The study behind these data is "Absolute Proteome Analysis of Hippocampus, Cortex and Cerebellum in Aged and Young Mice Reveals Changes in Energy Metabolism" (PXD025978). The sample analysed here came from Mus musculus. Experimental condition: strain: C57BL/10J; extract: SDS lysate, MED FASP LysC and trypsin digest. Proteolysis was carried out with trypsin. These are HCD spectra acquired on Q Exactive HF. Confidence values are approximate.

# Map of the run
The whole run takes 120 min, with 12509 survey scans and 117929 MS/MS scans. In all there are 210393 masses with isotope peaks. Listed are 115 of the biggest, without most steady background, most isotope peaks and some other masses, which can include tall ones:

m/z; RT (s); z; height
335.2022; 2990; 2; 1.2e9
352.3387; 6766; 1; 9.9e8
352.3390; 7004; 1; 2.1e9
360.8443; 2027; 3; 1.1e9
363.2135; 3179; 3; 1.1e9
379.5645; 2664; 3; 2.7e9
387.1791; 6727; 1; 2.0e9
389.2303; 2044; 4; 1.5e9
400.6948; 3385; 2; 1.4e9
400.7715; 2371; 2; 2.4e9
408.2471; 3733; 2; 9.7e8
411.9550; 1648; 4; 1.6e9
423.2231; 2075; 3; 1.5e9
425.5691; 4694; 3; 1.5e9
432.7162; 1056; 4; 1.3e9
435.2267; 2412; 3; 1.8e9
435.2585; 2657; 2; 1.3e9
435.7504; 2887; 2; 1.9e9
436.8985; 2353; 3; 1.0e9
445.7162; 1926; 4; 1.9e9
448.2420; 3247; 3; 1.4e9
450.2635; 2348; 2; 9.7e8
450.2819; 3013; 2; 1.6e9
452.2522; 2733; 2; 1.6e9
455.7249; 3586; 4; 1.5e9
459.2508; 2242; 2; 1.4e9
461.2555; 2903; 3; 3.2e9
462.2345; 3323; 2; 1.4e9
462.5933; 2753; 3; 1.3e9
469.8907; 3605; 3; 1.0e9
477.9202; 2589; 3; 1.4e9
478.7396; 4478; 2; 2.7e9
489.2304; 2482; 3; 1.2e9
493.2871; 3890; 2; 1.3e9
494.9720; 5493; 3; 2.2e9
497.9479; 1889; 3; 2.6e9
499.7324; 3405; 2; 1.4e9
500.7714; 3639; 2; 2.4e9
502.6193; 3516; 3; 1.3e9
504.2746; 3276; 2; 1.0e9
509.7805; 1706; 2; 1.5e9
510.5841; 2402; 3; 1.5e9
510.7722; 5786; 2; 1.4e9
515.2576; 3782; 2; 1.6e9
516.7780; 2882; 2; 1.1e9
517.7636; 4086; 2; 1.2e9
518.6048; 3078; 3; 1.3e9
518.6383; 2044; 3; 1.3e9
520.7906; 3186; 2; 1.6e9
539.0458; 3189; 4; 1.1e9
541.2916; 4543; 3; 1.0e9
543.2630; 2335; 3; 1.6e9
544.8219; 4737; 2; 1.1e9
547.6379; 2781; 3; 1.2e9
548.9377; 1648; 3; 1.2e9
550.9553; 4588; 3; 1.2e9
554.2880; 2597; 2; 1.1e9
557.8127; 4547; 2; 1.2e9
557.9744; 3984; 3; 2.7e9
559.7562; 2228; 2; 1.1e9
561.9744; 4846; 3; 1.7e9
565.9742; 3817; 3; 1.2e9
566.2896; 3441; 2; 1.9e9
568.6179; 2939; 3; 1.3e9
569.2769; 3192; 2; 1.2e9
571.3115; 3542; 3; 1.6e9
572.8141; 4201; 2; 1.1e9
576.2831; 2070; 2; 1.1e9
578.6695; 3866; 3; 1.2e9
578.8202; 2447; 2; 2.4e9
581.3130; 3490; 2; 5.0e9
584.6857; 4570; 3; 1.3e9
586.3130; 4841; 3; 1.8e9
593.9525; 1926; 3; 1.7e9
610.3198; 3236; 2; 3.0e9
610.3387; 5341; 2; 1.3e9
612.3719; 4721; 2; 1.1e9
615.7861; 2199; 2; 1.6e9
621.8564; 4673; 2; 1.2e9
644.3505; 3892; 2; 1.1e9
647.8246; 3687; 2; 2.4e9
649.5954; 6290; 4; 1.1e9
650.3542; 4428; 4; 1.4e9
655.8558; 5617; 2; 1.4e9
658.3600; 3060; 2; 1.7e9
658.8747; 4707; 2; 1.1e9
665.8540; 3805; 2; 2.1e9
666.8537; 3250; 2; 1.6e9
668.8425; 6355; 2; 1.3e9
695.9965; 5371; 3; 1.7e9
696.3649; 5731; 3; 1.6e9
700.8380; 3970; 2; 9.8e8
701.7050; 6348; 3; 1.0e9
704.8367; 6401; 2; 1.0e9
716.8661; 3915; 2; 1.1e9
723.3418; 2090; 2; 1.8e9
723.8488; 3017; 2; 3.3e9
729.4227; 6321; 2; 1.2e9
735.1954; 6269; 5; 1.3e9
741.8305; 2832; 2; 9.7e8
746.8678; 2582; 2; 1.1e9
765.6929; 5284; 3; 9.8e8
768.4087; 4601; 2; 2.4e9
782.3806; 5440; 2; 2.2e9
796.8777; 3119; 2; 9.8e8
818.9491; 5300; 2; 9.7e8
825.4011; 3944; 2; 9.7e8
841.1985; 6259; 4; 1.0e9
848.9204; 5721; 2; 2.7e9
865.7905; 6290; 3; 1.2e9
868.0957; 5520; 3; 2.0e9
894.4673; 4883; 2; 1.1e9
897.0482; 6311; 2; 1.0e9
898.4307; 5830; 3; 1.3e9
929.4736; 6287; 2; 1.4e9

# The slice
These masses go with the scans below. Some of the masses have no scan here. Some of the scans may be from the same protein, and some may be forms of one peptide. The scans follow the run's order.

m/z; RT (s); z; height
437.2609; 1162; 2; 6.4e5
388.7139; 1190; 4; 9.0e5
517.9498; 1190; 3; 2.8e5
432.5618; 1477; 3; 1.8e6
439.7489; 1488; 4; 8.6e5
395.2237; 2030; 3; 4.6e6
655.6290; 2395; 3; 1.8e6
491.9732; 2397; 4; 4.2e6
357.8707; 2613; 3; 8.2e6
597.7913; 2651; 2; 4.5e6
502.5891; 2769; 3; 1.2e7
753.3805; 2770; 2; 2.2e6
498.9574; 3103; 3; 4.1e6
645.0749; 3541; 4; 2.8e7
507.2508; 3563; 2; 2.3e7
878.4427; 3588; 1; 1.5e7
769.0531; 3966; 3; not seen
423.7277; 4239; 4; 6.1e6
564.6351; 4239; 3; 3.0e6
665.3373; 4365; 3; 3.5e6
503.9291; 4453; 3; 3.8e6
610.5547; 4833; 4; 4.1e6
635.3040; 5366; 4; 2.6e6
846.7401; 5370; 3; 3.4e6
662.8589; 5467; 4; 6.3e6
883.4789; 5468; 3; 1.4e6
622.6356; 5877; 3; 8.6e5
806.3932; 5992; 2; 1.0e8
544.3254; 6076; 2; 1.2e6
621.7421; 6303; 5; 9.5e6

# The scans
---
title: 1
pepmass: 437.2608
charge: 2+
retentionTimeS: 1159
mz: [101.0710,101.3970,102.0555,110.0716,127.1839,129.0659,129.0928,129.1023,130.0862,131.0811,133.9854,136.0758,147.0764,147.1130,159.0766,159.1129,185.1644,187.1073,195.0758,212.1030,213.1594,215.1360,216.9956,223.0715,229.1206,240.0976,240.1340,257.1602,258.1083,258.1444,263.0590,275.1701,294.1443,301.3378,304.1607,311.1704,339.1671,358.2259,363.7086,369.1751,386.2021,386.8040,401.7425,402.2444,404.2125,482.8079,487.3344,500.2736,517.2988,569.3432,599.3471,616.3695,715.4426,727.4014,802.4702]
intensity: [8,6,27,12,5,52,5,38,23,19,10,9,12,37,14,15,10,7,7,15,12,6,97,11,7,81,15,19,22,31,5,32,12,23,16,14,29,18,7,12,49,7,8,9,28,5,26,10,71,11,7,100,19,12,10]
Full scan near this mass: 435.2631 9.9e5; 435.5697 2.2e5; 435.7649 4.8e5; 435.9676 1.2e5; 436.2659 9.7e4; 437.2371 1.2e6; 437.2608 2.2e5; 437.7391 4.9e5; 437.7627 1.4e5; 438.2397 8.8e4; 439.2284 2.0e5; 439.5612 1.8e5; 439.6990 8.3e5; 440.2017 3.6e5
ID: ASVEARLK
Confidence: strong, 85%
Protein: Exocyst complex component 3 (Exoc3, Q6KAR6)
Ion assignments: 147.1130 [y1], 487.3344 [y4], 616.3695 [y5], 715.4426 [y6], 358.2259 [y6++], 802.4702 [y7], 401.7425 [y7++], 159.0766 [b2], 258.1444 [b3], 727.4014 [b7], 129.1023 [y1-H2O], 130.0862 [y1-NH3], 599.3471 [y5-NH3], 240.1340 [b3-H2O], 369.1751 [b4-H2O], 131.0811 [a2], 102.0555 [imm. E]

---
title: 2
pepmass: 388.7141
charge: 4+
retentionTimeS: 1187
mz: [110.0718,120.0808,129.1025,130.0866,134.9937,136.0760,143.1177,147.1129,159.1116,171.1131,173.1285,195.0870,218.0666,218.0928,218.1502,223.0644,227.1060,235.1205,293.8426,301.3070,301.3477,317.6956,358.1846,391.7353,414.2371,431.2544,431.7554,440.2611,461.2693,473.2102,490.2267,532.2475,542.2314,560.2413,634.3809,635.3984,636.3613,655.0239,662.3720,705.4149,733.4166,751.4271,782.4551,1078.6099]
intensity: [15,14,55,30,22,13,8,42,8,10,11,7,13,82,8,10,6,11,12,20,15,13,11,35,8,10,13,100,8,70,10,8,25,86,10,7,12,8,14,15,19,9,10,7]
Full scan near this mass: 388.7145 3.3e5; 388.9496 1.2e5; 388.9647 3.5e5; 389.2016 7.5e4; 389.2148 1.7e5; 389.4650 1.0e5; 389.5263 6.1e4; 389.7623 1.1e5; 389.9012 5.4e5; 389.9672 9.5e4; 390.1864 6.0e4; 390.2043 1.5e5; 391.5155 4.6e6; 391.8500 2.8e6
ID: RNSDSLPHRLSAAK
Confidence: very strong, 99%
Protein: N-alpha-acetyltransferase 15, NatA auxiliary subunit (Naa15, Q80UM3)
Ion assignments: 147.1129 [y1], 218.1502 [y2], 782.4551 [y7], 391.7353 [y7++], 440.2611 [y8++], 293.8426 [y8+++], 358.1846 [b3], 473.2102 [b4], 560.2413 [b5], 129.1025 [y1-H2O], 130.0866 [y1-NH3], 431.2544 [y8-H2O++], 542.2314 [b5-H2O], 532.2475 [a5], 235.1205 [internal PH], 662.3720 [internal PHRLSA], 110.0718 [imm. H]

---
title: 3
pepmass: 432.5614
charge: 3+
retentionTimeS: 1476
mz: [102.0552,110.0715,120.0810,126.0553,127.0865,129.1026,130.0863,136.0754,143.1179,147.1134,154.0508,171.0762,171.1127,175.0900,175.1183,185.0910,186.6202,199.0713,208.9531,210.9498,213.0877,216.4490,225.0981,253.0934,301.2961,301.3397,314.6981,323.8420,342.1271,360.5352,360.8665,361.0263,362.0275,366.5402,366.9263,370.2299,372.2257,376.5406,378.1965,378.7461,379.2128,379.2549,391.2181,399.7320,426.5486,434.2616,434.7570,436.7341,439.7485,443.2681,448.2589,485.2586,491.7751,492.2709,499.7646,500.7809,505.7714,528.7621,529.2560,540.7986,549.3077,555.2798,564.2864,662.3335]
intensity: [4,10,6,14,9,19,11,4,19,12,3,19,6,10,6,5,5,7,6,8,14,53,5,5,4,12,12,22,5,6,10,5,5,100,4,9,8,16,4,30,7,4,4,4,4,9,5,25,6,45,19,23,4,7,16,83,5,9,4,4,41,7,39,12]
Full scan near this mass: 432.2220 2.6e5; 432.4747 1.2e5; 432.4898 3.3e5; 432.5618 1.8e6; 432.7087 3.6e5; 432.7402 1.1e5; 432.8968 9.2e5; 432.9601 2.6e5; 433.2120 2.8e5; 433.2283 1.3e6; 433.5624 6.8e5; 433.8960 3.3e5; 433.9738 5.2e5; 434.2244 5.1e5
ID: (-17.03)-QSPDEPLRSRK
Confidence: moderate, 80%
Protein: TAR DNA-binding protein 43 (Tardbp, Q921F2), if the peptide is right
Ion assignments: 147.1134 [y1], 378.7461 [y6++], 443.2681 [y7++], 500.7809 [y8++], 549.3077 [y9++], 366.5402 [y9+++], 199.0713 [b2], 129.1026 [y1-H2O], 130.0863 [y1-NH3], 186.6202 [y3-H2O++], 370.2299 [y6-NH3++], 434.2616 [y7-H2O++], 434.7570 [y7-NH3++], 491.7751 [y8-H2O++], 492.2709 [y8-NH3++], 540.7986 [y9-NH3++], 171.0762 [a2], 342.1271 [internal PDE], 102.0552 [imm. E]

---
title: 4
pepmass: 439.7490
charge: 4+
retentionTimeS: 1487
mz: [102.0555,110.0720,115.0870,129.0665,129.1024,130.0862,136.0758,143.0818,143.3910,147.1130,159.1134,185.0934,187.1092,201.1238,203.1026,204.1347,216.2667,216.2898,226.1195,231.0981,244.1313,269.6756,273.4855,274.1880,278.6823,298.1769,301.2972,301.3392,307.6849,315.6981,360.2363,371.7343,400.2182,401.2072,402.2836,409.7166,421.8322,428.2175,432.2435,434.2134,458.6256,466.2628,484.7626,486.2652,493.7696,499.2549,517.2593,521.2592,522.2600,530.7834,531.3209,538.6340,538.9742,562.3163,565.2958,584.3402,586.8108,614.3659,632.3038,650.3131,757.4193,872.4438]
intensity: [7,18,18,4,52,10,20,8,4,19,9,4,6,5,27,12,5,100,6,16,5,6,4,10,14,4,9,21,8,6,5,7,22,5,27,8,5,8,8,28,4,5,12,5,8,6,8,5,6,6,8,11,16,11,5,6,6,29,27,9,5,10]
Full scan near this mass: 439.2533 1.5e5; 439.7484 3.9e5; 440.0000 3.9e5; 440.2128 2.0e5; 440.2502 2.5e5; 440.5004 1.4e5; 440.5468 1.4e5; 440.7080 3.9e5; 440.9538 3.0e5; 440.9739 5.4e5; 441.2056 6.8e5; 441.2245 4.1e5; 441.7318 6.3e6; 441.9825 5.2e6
ID: AAVRSVSVEDKPDVRK
Confidence: very strong, 99%
Protein: Stonin-2 (Ston2, Q8BZ60)
Ion assignments: 147.1130 [y1], 402.2836 [y3], 614.3659 [y5], 307.6849 [y5++], 371.7343 [y6++], 493.7696 [y8++], 586.8108 [y10++], 538.6340 [y14+++], 562.3163 [y15+++], 143.0818 [b2], 584.3402 [b6], 129.1024 [y1-H2O], 130.0862 [y1-NH3], 484.7626 [y8-H2O++], 499.2549 [b10-NH3++], 115.0870 [a2], 102.0555 [imm. E]

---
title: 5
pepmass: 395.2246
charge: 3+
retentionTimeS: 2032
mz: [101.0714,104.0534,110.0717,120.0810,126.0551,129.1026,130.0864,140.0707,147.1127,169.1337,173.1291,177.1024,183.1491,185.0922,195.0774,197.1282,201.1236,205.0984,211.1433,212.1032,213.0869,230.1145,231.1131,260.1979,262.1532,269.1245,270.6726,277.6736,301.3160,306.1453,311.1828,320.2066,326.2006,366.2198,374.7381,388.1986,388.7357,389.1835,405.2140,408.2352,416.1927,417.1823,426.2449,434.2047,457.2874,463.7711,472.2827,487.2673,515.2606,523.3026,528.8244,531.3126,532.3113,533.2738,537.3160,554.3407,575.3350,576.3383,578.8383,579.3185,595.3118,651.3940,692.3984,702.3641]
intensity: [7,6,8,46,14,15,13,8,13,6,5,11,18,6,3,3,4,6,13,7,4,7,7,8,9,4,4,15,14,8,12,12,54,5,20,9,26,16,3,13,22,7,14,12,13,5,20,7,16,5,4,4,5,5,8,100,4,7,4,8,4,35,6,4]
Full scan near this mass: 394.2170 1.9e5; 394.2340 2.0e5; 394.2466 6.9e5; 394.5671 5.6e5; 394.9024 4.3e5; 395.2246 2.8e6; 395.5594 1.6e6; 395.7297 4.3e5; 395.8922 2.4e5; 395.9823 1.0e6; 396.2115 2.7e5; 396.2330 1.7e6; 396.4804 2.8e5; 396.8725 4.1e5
ID: QTGFVPPGRPK
Confidence: very strong, 99%
Protein: Exocyst complex component 3 (Exoc3, Q6KAR6)
Ion assignments: 147.1127 [y1], 457.2874 [y4], 554.3407 [y5], 277.6736 [y5++], 651.3940 [y6], 326.2006 [y6++], 230.1145 [b2], 434.2047 [b4], 533.2738 [b5], 129.1026 [y1-H2O], 130.0864 [y1-NH3], 537.3160 [y5-NH3], 212.1032 [b2-H2O], 213.0869 [b2-NH3], 269.1245 [b3-H2O], 416.1927 [b4-H2O], 417.1823 [b4-NH3], 515.2606 [b5-H2O], 101.0714 [a1], 169.1337 [internal VP-CO], 177.1024 [internal GF-CO], 197.1282 [internal VP], 205.0984 [internal GF], 306.1453 [internal TGF], 311.1828 [internal PGR], 405.2140 [internal TGFV], 408.2352 [internal PPGR], 120.0810 [imm. F]

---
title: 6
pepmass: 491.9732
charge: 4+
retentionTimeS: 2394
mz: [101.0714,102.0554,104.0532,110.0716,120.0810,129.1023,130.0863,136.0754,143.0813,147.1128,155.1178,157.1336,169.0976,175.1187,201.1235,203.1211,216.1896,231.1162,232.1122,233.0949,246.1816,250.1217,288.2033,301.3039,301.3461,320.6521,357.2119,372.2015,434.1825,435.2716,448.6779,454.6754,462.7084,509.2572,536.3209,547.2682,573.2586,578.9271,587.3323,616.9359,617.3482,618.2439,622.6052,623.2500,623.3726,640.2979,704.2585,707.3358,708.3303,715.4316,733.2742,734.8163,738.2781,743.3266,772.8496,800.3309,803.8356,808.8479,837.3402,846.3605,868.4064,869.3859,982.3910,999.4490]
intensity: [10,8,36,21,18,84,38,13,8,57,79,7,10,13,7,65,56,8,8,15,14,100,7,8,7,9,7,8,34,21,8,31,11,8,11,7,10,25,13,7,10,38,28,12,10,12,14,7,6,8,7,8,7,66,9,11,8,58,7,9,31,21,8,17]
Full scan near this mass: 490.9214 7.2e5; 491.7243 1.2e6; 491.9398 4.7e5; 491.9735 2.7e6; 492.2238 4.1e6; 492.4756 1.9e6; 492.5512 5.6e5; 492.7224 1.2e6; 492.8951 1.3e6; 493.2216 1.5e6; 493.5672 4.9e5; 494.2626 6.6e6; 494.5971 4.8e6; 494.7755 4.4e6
ID: VMSQRHMIDGRWCDCK
Confidence: strong, 90%
Protein: TAR DNA-binding protein 43 (Tardbp, Q921F2)
Ion assignments: 147.1128 [y1], 250.1217 [y2], 434.1825 [y7++], 982.3910 [y8], 578.9271 [y14+++], 622.6052 [y15+++], 231.1162 [b2], 129.1023 [y1-H2O], 130.0863 [y1-NH3], 232.1122 [y2-H2O], 233.0949 [y2-NH3], 203.1211 [a2], 372.2015 [internal SQR], 509.2572 [internal SQRH], 101.0714 [imm. Q], 104.0532 [imm. M], 110.0716 [imm. H]

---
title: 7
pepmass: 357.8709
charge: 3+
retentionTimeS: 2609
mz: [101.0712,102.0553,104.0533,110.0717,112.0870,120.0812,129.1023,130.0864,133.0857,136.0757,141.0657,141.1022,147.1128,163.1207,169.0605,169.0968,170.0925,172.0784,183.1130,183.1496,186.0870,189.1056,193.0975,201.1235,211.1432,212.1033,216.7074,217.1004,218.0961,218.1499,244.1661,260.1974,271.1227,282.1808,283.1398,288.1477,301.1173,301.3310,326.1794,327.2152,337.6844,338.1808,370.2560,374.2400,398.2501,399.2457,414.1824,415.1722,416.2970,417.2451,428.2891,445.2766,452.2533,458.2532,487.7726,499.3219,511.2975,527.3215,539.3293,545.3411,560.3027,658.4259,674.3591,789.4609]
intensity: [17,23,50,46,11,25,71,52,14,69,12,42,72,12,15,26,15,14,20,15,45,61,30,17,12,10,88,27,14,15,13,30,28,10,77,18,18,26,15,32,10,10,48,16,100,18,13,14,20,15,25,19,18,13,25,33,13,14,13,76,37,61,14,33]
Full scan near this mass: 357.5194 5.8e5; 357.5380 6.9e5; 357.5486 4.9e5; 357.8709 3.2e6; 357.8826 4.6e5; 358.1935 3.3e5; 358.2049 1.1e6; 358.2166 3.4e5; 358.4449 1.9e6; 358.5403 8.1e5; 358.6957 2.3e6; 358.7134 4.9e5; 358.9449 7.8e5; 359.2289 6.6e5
ID: PANMLERLK
Confidence: very strong, 99%
Protein: N-alpha-acetyltransferase 15, NatA auxiliary subunit (Naa15, Q80UM3)
Ion assignments: 147.1128 [y1], 260.1974 [y2], 416.2970 [y3], 545.3411 [y4], 658.4259 [y5], 789.4609 [y6], 452.2533 [y7++], 487.7726 [y8++], 169.0968 [b2], 283.1398 [b3], 414.1824 [b4], 129.1023 [y1-H2O], 130.0864 [y1-NH3], 527.3215 [y4-H2O], 141.1022 [a2], 102.0553 [imm. E], 104.0533 [imm. M], 112.0870 [imm. R-NH3]

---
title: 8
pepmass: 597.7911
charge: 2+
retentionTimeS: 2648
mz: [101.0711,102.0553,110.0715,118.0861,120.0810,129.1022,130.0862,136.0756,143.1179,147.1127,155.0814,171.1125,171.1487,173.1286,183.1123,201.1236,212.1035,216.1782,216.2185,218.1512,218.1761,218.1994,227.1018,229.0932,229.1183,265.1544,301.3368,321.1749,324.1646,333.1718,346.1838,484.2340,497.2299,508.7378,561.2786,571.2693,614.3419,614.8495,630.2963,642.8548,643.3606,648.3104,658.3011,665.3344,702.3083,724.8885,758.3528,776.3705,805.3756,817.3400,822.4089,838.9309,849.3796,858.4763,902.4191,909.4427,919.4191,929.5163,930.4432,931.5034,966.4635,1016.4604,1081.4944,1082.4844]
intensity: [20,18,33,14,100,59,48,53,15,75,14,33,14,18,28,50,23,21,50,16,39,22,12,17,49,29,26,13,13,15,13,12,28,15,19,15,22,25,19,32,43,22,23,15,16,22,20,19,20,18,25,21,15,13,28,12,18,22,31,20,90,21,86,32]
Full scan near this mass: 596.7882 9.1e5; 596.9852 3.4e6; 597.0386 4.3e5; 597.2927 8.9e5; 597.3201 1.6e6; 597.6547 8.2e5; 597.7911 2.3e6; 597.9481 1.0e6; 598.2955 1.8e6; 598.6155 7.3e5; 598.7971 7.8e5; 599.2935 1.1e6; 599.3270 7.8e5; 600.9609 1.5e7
ID: IN(+0.98)GSSNREAFV
Confidence: very strong, 99%
Protein: Large neutral amino acids transporter small subunit 4 (Slc43a2, Q8CGA3)
Ion assignments: 118.0861 [y1], 265.1544 [y2], 822.4089 [y7], 909.4427 [y8], 966.4635 [y9], 1081.4944 [y10], 229.1183 [b2], 201.1236 [a2], 102.0553 [imm. E], 120.0810 [imm. F]

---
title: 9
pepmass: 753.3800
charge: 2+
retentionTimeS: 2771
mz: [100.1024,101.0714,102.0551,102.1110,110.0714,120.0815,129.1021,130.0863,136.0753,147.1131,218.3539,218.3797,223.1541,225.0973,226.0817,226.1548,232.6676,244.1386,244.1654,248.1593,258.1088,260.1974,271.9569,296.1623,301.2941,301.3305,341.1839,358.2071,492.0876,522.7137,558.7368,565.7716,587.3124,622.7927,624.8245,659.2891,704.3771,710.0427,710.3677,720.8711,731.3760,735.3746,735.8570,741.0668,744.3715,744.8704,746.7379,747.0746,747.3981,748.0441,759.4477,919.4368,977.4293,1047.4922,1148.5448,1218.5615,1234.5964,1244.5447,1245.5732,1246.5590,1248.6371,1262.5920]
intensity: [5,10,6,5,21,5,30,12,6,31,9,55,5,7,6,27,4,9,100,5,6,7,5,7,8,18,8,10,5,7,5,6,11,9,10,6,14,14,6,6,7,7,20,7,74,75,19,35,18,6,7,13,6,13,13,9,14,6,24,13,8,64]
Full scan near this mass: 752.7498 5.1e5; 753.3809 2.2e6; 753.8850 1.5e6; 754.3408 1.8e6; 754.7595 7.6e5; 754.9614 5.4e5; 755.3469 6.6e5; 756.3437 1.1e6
ID: QEMNRLFGATNPK
Confidence: very strong, 99%
Protein: N-alpha-acetyltransferase 15, NatA auxiliary subunit (Naa15, Q80UM3)
Ion assignments: 147.1131 [y1], 244.1654 [y2], 358.2071 [y3], 587.3124 [y6], 1248.6371 [y11], 624.8245 [y11++], 258.1088 [b2], 659.2891 [b5], 919.4368 [b7], 1047.4922 [b9], 1148.5448 [b10], 1262.5920 [b11], 129.1021 [y1-H2O], 130.0863 [y1-NH3], 226.1548 [y2-H2O], 341.1839 [y3-NH3], 565.7716 [b10-H2O++], 1245.5732 [b11-NH3], 622.7927 [b11-H2O++], 101.0714 [a1], 1234.5964 [a11], 744.3715 [p-H2O++], 744.8704 [p-NH3++], 102.0551 [imm. E], 120.0815 [imm. F]

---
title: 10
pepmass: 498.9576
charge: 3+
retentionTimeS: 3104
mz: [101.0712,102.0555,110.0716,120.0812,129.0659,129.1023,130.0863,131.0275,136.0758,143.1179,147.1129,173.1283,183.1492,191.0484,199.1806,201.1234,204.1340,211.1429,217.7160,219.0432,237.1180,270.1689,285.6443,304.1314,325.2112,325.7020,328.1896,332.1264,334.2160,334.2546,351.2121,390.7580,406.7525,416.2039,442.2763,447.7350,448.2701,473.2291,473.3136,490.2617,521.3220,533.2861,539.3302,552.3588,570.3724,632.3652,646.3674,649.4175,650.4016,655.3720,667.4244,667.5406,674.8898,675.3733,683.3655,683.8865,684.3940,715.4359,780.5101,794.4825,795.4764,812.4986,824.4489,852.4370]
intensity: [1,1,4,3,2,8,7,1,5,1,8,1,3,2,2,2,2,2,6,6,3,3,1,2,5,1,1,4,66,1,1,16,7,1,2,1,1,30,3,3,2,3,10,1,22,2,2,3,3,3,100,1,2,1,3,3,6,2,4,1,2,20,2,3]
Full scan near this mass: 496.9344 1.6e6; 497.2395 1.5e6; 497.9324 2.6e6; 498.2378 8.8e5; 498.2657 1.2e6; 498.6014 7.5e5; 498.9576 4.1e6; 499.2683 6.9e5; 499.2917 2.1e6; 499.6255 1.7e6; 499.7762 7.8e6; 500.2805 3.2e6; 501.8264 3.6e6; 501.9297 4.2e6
ID: RMQGPIPERILGK
Confidence: very strong, 99%
Protein: Dual specificity mitogen-activated protein kinase kinase 7 (Map2k7, Q8CE90)
Ion assignments: 147.1129 [y1], 204.1340 [y2], 812.4986 [y7], 406.7525 [y7++], 416.2039 [b3], 473.2291 [b4], 237.1180 [b4++], 285.6443 [b5++], 683.3655 [b6], 533.2861 [b9++], 646.3674 [b11++], 129.1023 [y1-H2O], 130.0863 [y1-NH3], 794.4825 [y7-H2O], 795.4764 [y7-NH3], 655.3720 [a6], 101.0712 [imm. Q], 102.0555 [imm. E]

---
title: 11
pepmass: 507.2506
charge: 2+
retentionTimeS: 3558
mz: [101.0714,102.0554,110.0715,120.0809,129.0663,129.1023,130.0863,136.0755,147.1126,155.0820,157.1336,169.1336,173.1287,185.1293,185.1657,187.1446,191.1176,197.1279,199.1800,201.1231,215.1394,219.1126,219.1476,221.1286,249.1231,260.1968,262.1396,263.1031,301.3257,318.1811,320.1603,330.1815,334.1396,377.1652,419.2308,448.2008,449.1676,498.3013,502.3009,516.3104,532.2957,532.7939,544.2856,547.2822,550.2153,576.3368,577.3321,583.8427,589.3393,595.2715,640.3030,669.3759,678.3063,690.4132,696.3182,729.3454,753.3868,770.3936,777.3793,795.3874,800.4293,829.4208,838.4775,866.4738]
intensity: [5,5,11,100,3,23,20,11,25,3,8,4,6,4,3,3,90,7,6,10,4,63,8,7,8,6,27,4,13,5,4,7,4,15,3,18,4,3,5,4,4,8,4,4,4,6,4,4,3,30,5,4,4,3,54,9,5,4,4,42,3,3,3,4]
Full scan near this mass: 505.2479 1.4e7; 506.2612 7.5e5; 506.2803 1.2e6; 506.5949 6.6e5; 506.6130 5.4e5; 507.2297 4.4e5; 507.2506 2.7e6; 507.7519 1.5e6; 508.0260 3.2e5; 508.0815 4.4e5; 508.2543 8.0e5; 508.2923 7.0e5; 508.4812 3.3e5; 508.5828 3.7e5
ID: AFVTFADDK
Confidence: very strong, 99%
Protein: TAR DNA-binding protein 43 (Tardbp, Q921F2)
Ion assignments: 147.1126 [y1], 262.1396 [y2], 377.1652 [y3], 448.2008 [y4], 595.2715 [y5], 696.3182 [y6], 795.3874 [y7], 219.1126 [b2], 318.1811 [b3], 419.2308 [b4], 129.1023 [y1-H2O], 130.0863 [y1-NH3], 678.3063 [y6-H2O], 777.3793 [y7-H2O], 191.1176 [a2], 173.1287 [internal VT-CO], 201.1231 [internal VT], 221.1286 [internal TF-CO], 249.1231 [internal TF], 320.1603 [internal TFA], 334.1396 [internal FAD], 449.1676 [internal FADD], 120.0809 [imm. F]

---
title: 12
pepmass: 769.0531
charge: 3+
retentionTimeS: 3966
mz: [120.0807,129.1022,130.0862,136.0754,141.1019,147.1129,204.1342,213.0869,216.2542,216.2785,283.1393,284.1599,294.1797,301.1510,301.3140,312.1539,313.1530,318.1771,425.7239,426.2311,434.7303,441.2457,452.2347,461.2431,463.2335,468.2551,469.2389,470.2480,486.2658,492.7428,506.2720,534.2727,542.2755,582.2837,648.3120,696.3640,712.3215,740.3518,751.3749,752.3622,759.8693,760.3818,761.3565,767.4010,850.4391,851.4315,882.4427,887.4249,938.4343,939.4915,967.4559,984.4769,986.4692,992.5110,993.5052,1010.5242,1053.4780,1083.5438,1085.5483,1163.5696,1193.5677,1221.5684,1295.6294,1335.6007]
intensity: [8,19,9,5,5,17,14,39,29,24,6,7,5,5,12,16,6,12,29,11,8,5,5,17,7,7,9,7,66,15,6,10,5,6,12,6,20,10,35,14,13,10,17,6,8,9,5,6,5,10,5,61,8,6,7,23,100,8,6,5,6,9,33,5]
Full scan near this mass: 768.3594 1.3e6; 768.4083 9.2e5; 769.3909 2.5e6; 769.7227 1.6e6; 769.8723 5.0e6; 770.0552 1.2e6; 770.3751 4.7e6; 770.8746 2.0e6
ID: KPNTPSAATAAPDVPFNSTGSFK
Confidence: very strong, 99%
Protein: Stonin-2 (Ston2, Q8BZ60)
Ion assignments: 147.1129 [y1], 294.1797 [y2], 740.3518 [y7], 887.4249 [y8], 984.4769 [y9], 492.7428 [y9++], 1083.5438 [y10], 542.2755 [y10++], 1295.6294 [y12], 648.3120 [y12++], 441.2457 [b4], 696.3640 [b7], 767.4010 [b8], 434.7303 [b9++], 939.4915 [b10], 470.2480 [b10++], 1010.5242 [b11], 129.1022 [y1-H2O], 130.0862 [y1-NH3], 967.4559 [y9-NH3], 761.3565 [y15-NH3++], 850.4391 [b9-H2O], 851.4315 [b9-NH3], 425.7239 [b9-H2O++], 461.2431 [b10-H2O++], 992.5110 [b11-H2O], 993.5052 [b11-NH3], 312.1539 [internal PDV], 120.0807 [imm. F]
Likely interfering peptide: LWGDRYFDPANGK [z=2] - 204.1342 [y2], 318.1771 [y3], 486.2658 [y5], 1053.4780 [b8], 1221.5684 [b10], 1335.6007 [b11]

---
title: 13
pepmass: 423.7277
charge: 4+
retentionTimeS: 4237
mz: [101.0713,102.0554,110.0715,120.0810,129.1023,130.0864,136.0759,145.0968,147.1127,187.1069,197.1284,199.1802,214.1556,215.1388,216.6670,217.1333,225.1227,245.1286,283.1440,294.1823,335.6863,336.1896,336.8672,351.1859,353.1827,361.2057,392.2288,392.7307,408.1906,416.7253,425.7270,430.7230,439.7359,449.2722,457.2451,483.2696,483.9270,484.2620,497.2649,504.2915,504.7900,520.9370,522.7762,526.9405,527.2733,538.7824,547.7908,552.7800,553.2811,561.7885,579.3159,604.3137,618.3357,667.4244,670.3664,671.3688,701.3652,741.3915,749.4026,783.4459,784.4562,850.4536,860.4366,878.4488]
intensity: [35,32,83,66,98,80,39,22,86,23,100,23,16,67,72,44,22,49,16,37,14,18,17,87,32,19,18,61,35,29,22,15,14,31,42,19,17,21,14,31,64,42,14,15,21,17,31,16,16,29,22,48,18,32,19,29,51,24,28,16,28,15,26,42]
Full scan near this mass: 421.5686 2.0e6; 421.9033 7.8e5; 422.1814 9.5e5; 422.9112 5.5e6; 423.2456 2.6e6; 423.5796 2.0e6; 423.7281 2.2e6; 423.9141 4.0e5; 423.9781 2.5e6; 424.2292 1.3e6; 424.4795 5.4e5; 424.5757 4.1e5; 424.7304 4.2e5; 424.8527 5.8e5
ID: LEDVLRQHPFYFK
Confidence: very strong, 99%
Protein: N-alpha-acetyltransferase 15, NatA auxiliary subunit (Naa15, Q80UM3)
Ion assignments: 147.1127 [y1], 294.1823 [y2], 457.2451 [y3], 604.3137 [y4], 701.3652 [y5], 351.1859 [y5++], 483.9270 [y11+++], 526.9405 [y12+++], 618.3357 [b10++], 129.1023 [y1-H2O], 130.0864 [y1-NH3], 553.2811 [y8-NH3++], 225.1227 [b2-H2O], 215.1388 [a2], 408.1906 [internal PFY], 101.0713 [imm. Q], 102.0554 [imm. E], 110.0715 [imm. H], 120.0810 [imm. F], 136.0759 [imm. Y], 484.2620 [y11+++ 13C], 527.2733 [y12+++ 13C]

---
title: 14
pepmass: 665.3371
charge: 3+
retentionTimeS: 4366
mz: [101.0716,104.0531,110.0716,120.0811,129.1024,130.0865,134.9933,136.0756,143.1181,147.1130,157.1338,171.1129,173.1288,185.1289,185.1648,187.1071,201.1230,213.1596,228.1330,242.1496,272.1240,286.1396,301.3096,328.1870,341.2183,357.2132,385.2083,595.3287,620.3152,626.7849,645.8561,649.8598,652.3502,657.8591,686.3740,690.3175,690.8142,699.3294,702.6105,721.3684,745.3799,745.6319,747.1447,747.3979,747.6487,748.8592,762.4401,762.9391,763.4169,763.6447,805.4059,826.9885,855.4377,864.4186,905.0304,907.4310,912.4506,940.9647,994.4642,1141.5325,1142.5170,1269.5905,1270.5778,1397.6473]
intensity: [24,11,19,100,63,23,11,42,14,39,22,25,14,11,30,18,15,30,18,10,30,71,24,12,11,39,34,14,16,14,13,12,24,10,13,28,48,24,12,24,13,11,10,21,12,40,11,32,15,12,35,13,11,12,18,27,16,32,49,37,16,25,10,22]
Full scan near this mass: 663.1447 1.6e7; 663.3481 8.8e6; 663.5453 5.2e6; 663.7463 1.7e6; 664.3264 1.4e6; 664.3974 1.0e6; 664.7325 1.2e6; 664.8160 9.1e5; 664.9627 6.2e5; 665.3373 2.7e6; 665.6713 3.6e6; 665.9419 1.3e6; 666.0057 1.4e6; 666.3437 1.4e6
ID: IGDVLVQQFSGETGERMK
Confidence: very strong, 99%
Protein: Rho guanine nucleotide exchange factor 18 (Arhgef18, Q6P9R4)
Ion assignments: 147.1130 [y1], 620.3152 [y5], 721.3684 [y6], 907.4310 [y8], 994.4642 [y9], 1141.5325 [y10], 1269.5905 [y11], 1397.6473 [y12], 699.3294 [y12++], 748.8592 [y13++], 805.4059 [y14++], 912.4506 [y16++], 940.9647 [y17++], 171.1129 [b2], 286.1396 [b3], 385.2083 [b4], 129.1024 [y1-H2O], 130.0865 [y1-NH3], 626.7849 [y11-NH3++], 690.3175 [y12-H2O++], 690.8142 [y12-NH3++], 143.1181 [a2], 357.2132 [a4], 185.1648 [internal VL-CO], 213.1596 [internal VL], 228.1330 [internal VQ], 272.1240 [internal GDV], 328.1870 [internal DVL], 341.2183 [internal LVQ], 101.0716 [imm. Q], 104.0531 [imm. M], 120.0811 [imm. F]

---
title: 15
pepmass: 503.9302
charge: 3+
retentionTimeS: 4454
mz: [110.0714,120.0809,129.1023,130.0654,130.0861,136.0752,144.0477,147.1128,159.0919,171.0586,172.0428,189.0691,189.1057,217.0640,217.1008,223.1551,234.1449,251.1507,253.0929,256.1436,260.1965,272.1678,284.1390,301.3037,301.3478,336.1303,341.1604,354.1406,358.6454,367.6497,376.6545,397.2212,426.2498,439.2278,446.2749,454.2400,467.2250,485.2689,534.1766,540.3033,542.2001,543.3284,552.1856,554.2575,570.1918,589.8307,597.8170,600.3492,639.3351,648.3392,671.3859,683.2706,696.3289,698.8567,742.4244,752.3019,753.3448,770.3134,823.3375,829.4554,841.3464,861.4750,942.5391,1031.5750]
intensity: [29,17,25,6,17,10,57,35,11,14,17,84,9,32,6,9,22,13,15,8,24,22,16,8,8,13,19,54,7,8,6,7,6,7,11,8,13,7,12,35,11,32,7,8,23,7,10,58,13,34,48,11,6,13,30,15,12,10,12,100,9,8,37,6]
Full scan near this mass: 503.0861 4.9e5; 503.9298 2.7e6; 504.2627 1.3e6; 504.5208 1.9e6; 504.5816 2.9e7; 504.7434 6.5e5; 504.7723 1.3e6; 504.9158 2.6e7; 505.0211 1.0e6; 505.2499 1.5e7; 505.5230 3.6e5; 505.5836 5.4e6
ID: LCDFGISGRLVDSK
Confidence: strong, 90%
Protein: Dual specificity mitogen-activated protein kinase kinase 7 (Map2k7, Q8CE90)
Ion assignments: 147.1128 [y1], 234.1449 [y2], 861.4750 [y8], 1031.5750 [y10], 589.8307 [y11++], 217.1008 [b2], 129.1023 [y1-H2O], 130.0861 [y1-NH3], 189.1057 [a2], 120.0809 [imm. F]

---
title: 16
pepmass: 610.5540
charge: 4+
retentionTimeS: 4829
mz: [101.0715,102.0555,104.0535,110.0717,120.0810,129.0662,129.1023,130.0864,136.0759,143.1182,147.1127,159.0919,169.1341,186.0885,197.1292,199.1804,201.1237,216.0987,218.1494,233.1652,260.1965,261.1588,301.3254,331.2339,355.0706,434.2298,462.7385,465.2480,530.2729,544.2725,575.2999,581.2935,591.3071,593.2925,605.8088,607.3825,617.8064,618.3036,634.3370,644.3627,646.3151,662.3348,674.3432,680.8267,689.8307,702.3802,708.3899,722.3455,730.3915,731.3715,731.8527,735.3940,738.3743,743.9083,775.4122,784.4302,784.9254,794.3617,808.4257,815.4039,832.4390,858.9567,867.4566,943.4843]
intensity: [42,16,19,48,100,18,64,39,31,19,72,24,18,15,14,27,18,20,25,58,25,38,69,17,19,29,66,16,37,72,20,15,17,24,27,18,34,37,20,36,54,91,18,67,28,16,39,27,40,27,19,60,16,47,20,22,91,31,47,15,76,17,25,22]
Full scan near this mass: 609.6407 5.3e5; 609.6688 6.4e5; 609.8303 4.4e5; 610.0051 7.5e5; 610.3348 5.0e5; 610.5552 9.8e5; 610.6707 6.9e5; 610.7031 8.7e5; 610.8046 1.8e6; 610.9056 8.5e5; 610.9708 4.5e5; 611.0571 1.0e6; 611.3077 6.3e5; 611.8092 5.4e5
ID: RDMTLIHGYFGSTQGLSDELAK
Confidence: very strong, 99%
Protein: Exocyst complex component 3 (Exoc3, Q6KAR6)
Ion assignments: 147.1127 [y1], 218.1494 [y2], 331.2339 [y3], 575.2999 [y5], 662.3348 [y6], 775.4122 [y7], 832.4390 [y8], 730.3915 [b6], 867.4566 [b7], 434.2298 [b7++], 462.7385 [b8++], 544.2725 [b9++], 617.8064 [b10++], 646.3151 [b11++], 689.8307 [b12++], 593.2925 [b16+++], 129.1023 [y1-H2O], 130.0864 [y1-NH3], 201.1237 [y2-NH3], 680.8267 [b12-H2O++], 186.0885 [internal QG], 101.0715 [imm. Q], 102.0555 [imm. E], 104.0535 [imm. M], 110.0717 [imm. H], 120.0810 [imm. F], 136.0759 [imm. Y], 618.3036 [b10++ 13C]

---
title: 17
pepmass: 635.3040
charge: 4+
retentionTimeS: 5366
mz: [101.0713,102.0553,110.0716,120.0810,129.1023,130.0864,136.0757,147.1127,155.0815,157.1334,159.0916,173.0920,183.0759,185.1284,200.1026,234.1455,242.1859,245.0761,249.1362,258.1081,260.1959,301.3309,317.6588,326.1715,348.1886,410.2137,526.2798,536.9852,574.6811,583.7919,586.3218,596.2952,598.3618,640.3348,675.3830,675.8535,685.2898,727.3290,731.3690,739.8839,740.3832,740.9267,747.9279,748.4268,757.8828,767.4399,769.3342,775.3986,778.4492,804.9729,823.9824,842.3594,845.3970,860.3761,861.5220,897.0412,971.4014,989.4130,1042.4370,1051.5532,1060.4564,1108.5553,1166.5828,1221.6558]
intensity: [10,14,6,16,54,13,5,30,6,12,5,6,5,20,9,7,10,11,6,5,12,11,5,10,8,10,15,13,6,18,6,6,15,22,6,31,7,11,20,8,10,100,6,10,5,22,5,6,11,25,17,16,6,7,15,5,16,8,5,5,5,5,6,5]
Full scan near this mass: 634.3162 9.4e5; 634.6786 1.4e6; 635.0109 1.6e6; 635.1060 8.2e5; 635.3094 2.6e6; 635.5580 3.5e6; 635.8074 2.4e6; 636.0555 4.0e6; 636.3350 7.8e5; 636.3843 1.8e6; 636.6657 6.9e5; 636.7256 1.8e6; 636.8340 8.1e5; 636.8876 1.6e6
ID: EAARWMDEAQALDTADRFINSK
Confidence: strong, 90%
Protein: N-alpha-acetyltransferase 15, NatA auxiliary subunit (Naa15, Q80UM3)
Ion assignments: 147.1127 [y1], 234.1455 [y2], 348.1886 [y3], 1051.5532 [y9], 526.2798 [y9++], 1166.5828 [y10], 583.7919 [y10++], 640.3348 [y11++], 675.8535 [y12++], 739.8839 [y13++], 775.3986 [y14++], 860.3761 [b7], 989.4130 [b8], 1060.4564 [b9], 129.1023 [y1-H2O], 130.0864 [y1-NH3], 731.3690 [y13-NH3++], 183.0759 [b2-H2O], 410.2137 [b4-H2O], 596.2952 [b5-H2O], 727.3290 [b6-H2O], 842.3594 [b7-H2O], 971.4014 [b8-H2O], 1042.4370 [b9-H2O], 102.0553 [a1], 173.0920 [a2], 101.0713 [imm. Q], 120.0810 [imm. F], 159.0916 [imm. W], 740.3832 [y13++ 13C]

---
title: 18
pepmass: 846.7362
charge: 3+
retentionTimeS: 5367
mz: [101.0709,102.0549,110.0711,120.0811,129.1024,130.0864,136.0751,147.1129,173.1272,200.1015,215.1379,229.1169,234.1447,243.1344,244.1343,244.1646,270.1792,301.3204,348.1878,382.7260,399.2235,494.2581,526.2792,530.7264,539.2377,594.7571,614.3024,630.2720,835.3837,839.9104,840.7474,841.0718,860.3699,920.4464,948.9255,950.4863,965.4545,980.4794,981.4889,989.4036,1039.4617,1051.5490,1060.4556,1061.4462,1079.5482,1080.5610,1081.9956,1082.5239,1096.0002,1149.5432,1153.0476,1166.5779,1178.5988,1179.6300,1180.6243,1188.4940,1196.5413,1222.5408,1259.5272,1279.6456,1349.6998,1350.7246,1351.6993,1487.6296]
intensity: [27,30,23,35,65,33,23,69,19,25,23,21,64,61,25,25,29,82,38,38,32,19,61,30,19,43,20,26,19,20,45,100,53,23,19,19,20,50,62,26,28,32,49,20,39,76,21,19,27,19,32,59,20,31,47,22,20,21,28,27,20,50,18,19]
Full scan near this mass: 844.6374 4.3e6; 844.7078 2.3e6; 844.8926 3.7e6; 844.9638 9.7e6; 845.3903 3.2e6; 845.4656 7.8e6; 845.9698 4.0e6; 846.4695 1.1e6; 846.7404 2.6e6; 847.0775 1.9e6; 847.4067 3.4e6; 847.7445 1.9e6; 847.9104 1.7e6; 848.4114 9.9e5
Same neutral mass as scan 17, at another charge and at about the same time. Shared peaks include scan 17's b8, b9, y1, y2, y3, y9, y9++ and y10.
ID: EAARWMDEAQALDTADRFINSK
Confidence: very strong, 99%
Protein: N-alpha-acetyltransferase 15, NatA auxiliary subunit (Naa15, Q80UM3)
Ion assignments: 147.1129 [y1], 234.1447 [y2], 348.1878 [y3], 382.7260 [y6++], 1051.5490 [y9], 526.2792 [y9++], 1166.5779 [y10], 1279.6456 [y11], 1350.7246 [y12], 839.9104 [y15++], 614.3024 [b5], 860.3699 [b7], 989.4036 [b8], 1060.4556 [b9], 530.7264 [b9++], 1188.4940 [b10], 594.7571 [b10++], 1259.5272 [b11], 630.2720 [b11++], 1487.6296 [b13], 1039.4617 [b18++], 1096.0002 [b19++], 1153.0476 [b20++], 1196.5413 [b21++], 129.1024 [y1-H2O], 130.0864 [y1-NH3], 1149.5432 [y10-NH3], 102.0549 [a1], 840.7474 [p-H2O+++], 841.0718 [p-NH3+++], 200.1015 [internal AQ], 229.1169 [internal LD], 101.0709 [imm. Q], 120.0811 [imm. F]

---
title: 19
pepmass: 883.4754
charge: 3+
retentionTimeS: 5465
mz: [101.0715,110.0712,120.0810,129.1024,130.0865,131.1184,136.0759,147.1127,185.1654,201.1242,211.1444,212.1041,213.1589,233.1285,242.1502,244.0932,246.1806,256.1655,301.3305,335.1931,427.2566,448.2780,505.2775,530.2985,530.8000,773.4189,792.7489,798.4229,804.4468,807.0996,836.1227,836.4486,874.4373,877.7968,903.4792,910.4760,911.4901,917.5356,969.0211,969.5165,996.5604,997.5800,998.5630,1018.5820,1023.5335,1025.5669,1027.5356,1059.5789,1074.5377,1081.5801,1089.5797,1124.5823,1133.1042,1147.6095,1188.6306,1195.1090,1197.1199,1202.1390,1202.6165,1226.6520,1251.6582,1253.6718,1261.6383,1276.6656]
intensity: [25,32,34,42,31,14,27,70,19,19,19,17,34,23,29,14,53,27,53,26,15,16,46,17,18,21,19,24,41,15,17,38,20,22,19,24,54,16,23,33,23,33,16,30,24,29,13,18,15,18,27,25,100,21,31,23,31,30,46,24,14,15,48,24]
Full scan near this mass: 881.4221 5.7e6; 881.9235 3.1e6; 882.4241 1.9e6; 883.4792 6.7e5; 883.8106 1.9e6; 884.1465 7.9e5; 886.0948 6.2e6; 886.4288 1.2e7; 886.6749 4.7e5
ID: AAIQSQLDGVRTGLSQLHNALNDVK
Confidence: strong, 90%
Protein: Exocyst complex component 3 (Exoc3, Q6KAR6)
Ion assignments: 147.1127 [y1], 246.1806 [y2], 773.4189 [y7], 910.4760 [y8], 911.4901 [y17++], 969.0211 [y18++], 1025.5669 [y19++], 1089.5797 [y20++], 1133.1042 [y21++], 1197.1199 [y22++], 798.4229 [y22+++], 1253.6718 [y23++], 836.1227 [y23+++], 256.1655 [b3], 1202.1390 [b23++], 1251.6582 [b24++], 129.1024 [y1-H2O], 130.0865 [y1-NH3], 1124.5823 [y21-NH3++], 1188.6306 [y22-NH3++], 877.7968 [p-NH3+++], 101.0715 [imm. Q], 110.0712 [imm. H], 969.5165 [y18++ 13C]

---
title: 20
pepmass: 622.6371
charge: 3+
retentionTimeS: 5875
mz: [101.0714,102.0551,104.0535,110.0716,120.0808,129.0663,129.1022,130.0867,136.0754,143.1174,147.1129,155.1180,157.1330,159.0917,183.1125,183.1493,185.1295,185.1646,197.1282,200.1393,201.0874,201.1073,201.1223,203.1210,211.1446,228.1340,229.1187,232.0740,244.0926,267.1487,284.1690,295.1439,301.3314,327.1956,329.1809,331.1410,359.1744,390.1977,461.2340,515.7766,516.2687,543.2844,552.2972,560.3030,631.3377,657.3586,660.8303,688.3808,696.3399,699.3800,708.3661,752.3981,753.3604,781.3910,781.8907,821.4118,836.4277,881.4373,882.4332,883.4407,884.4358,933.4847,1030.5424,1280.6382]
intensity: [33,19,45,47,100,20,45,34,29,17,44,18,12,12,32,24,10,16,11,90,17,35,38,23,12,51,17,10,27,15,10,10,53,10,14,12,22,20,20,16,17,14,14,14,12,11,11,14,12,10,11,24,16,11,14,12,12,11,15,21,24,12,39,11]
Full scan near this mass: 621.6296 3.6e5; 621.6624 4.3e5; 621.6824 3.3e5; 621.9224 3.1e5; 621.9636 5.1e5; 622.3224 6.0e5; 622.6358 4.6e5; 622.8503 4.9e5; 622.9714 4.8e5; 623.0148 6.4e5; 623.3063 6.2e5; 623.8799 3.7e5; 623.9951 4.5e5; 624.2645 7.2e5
ID: NLMVQCFPPHYEIFK
Confidence: strong, 90%
Protein: Exocyst complex component 3 (Exoc3, Q6KAR6)
Ion assignments: 147.1129 [y1], 699.3800 [y5], 836.4277 [y6], 933.4847 [y7], 1030.5424 [y8], 515.7766 [y8++], 1280.6382 [y10], 228.1340 [b2], 359.1744 [b3], 129.1022 [y1-H2O], 130.0867 [y1-NH3], 696.3399 [y11-NH3++], 200.1393 [a2], 101.0714 [imm. Q], 102.0551 [imm. E], 104.0535 [imm. M], 110.0716 [imm. H], 120.0808 [imm. F], 136.0754 [imm. Y]

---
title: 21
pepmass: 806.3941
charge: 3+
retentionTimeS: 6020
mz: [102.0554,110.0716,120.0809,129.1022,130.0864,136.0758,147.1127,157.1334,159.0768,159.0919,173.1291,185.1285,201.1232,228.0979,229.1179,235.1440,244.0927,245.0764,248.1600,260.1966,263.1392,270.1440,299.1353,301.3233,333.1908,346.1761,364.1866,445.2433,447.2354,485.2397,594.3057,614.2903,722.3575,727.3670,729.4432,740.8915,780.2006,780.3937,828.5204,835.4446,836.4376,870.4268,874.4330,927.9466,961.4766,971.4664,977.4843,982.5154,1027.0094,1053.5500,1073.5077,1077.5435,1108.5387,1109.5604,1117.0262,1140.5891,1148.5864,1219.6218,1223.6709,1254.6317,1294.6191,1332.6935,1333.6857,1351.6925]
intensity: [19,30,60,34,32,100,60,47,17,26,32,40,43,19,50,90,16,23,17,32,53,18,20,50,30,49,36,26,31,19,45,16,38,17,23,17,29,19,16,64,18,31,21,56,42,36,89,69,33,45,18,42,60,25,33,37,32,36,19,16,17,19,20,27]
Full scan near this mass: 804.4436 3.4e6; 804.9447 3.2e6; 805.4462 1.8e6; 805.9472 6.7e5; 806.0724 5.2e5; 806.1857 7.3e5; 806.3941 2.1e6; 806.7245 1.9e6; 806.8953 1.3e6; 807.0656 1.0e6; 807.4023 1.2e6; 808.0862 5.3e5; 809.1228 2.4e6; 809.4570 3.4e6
ID: LASGFGEDADGHCDTIVAVAEVIK
Confidence: strong, 90%
Protein: Exocyst complex component 3 (Exoc3, Q6KAR6)
Ion assignments: 147.1127 [y1], 260.1966 [y2], 729.4432 [y7], 828.5204 [y8], 971.4664 [y19++], 1073.5077 [y21++], 1117.0262 [y22++], 185.1285 [b2], 129.1022 [y1-H2O], 130.0864 [y1-NH3], 157.1334 [a2], 102.0554 [imm. E], 110.0716 [imm. H], 120.0809 [imm. F]
Likely interfering peptide: LDENSAFLQFNWK [z=2] - 229.1179 [b2], 333.1908 [y2], 447.2354 [y3], 594.3057 [y4], 722.3575 [y5], 835.4446 [y6], 982.5154 [y7], 1053.5500 [y8], 1140.5891 [y9], 1254.6317 [y10]

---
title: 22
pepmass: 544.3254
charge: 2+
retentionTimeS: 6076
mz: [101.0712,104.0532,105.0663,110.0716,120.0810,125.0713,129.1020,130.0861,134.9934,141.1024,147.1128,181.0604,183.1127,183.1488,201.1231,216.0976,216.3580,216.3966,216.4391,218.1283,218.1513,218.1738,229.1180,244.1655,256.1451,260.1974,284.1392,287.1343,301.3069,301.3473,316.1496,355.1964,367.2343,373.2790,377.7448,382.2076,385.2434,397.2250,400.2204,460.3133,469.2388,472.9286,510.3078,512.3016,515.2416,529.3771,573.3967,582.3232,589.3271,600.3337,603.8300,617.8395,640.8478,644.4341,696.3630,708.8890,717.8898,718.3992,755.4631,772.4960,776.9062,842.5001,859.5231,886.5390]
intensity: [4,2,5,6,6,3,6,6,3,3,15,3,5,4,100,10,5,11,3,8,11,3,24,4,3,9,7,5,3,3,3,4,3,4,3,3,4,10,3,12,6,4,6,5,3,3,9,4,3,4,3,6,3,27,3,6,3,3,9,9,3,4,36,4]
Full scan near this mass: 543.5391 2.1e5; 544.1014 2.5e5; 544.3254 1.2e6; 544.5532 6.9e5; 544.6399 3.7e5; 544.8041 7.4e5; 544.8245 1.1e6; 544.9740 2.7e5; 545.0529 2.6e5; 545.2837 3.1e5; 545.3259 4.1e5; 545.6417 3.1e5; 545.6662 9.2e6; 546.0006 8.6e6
ID: DLSQALSLIK
Confidence: strong, 90%
Protein: Rho guanine nucleotide exchange factor 18 (Arhgef18, Q6P9R4)
Ion assignments: 147.1128 [y1], 260.1974 [y2], 373.2790 [y3], 460.3133 [y4], 573.3967 [y5], 644.4341 [y6], 772.4960 [y7], 859.5231 [y8], 229.1180 [b2], 316.1496 [b3], 515.2416 [b5], 129.1020 [y1-H2O], 130.0861 [y1-NH3], 755.4631 [y7-NH3], 377.7448 [y7-H2O++], 842.5001 [y8-NH3], 201.1231 [a2], 216.0976 [internal SQ], 287.1343 [internal SQA], 385.2434 [internal ALSL], 400.2204 [internal LSQA], 101.0712 [imm. Q]

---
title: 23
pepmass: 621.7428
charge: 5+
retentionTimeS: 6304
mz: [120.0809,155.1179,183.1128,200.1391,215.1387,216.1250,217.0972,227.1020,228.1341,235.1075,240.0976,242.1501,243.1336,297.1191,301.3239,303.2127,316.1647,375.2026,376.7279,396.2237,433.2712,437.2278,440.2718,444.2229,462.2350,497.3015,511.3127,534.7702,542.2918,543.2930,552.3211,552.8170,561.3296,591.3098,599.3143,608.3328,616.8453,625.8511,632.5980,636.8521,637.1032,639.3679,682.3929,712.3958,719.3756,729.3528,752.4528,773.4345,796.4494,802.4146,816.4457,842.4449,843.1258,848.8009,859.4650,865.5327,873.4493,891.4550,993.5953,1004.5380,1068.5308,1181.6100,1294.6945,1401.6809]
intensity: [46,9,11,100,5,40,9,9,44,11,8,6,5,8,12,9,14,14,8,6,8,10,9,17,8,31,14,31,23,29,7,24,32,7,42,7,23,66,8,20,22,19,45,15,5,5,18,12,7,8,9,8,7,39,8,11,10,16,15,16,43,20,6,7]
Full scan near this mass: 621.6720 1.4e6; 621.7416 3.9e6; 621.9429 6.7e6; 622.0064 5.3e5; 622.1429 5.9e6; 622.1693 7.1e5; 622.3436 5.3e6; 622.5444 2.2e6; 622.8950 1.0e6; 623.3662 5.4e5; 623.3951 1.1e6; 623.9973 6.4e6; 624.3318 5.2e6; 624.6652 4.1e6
ID: NIFSVPEIVRETQDLIEQGALLQAHRK
Confidence: very strong, 99%
Protein: Exocyst complex component 3 (Exoc3, Q6KAR6)
Ion assignments: 303.2127 [y2], 440.2718 [y3], 511.3127 [y4], 639.3679 [y5], 752.4528 [y6], 376.7279 [y6++], 865.5327 [y7], 433.2712 [y7++], 993.5953 [y9], 497.3015 [y9++], 561.3296 [y10++], 625.8511 [y11++], 682.3929 [y12++], 796.4494 [y14++], 773.4345 [y20+++], 816.4457 [y21+++], 848.8009 [y22+++], 228.1341 [b2], 375.2026 [b3], 462.2350 [b4], 552.8170 [y10-NH3++], 616.8453 [y11-H2O++], 444.2229 [b4-H2O], 543.2930 [b5-H2O], 200.1391 [a2], 215.1387 [internal EI-CO], 217.0972 [internal FS-H2O], 227.1020 [internal PE], 235.1075 [internal FS], 242.1501 [internal LQ], 243.1336 [internal EI], 120.0809 [imm. F]

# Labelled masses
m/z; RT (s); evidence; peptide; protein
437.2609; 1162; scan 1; ASVEARLK; Exoc3
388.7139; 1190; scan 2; RNSDSLPHRLSAAK; Naa15
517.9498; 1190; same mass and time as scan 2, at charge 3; RNSDSLPHRLSAAK; Naa15
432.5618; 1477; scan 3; (-17.03)-QSPDEPLRSRK (uncertain); Tardbp, if the peptide is right
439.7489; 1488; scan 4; AAVRSVSVEDKPDVRK; Ston2
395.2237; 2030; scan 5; QTGFVPPGRPK; Exoc3
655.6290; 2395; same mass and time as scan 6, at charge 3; VMSQRHMIDGRWCDCK; Tardbp
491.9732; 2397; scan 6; VMSQRHMIDGRWCDCK; Tardbp
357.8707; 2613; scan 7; PANMLERLK; Naa15
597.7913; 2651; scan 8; IN(+0.98)GSSNREAFV; Slc43a2
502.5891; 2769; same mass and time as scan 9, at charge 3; QEMNRLFGATNPK; Naa15
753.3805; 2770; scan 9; QEMNRLFGATNPK; Naa15
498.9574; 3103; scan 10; RMQGPIPERILGK; Map2k7
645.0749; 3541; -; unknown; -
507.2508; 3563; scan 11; AFVTFADDK; Tardbp
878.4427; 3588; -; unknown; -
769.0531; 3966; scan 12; KPNTPSAATAAPDVPFNSTGSFK; Ston2
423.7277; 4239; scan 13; LEDVLRQHPFYFK; Naa15
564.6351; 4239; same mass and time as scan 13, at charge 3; LEDVLRQHPFYFK; Naa15
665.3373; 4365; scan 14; IGDVLVQQFSGETGERMK; Arhgef18
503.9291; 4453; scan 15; LCDFGISGRLVDSK; Map2k7
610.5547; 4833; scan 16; RDMTLIHGYFGSTQGLSDELAK; Exoc3
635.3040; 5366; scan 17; EAARWMDEAQALDTADRFINSK; Naa15
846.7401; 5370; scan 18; EAARWMDEAQALDTADRFINSK; Naa15
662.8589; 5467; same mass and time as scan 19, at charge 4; AAIQSQLDGVRTGLSQLHNALNDVK; Exoc3
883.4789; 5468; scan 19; AAIQSQLDGVRTGLSQLHNALNDVK; Exoc3
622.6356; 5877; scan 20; NLMVQCFPPHYEIFK; Exoc3
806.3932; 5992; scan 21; LASGFGEDADGHCDTIVAVAEVIK; Exoc3
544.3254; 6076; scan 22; DLSQALSLIK; Arhgef18
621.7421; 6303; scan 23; NIFSVPEIVRETQDLIEQGALLQAHRK; Exoc3

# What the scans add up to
- Scans 1, 5, 16, 19, 20, 21 and 23: 7 peptides of Exocyst complex component 3 (Exoc3, Q6KAR6). These scans cover residues 51-83, 128-154, 178-199, 242-252, 305-319 and 654-677 of its 755 residues.
- Scans 2, 7, 9, 13, 17 and 18: 5 peptides of N-alpha-acetyltransferase 15, NatA auxiliary subunit (Naa15, Q80UM3). These scans cover residues 270-278, 426-447, 544-556, 735-747 and 756-769 of its 865 residues.
- Scans 4 and 12: 2 peptides of Stonin-2 (Ston2, Q8BZ60). These scans cover residues 250-272 and 842-857 of its 895 residues.
- Scans 6 and 11: 2 peptides of TAR DNA-binding protein 43 (Tardbp, Q921F2). These scans cover residues 161-176 and 230-238 of its 414 residues. Scan 3 may belong here too.
- Scans 10 and 15: 2 peptides of Dual specificity mitogen-activated protein kinase kinase 7 (Map2k7, Q8CE90). These scans cover residues 225-237 and 275-288 of its 535 residues.
- Scans 14 and 22: 2 peptides of Rho guanine nucleotide exchange factor 18 (Arhgef18, Q6P9R4). These scans cover residues 568-585 and 664-673 of its 1405 residues.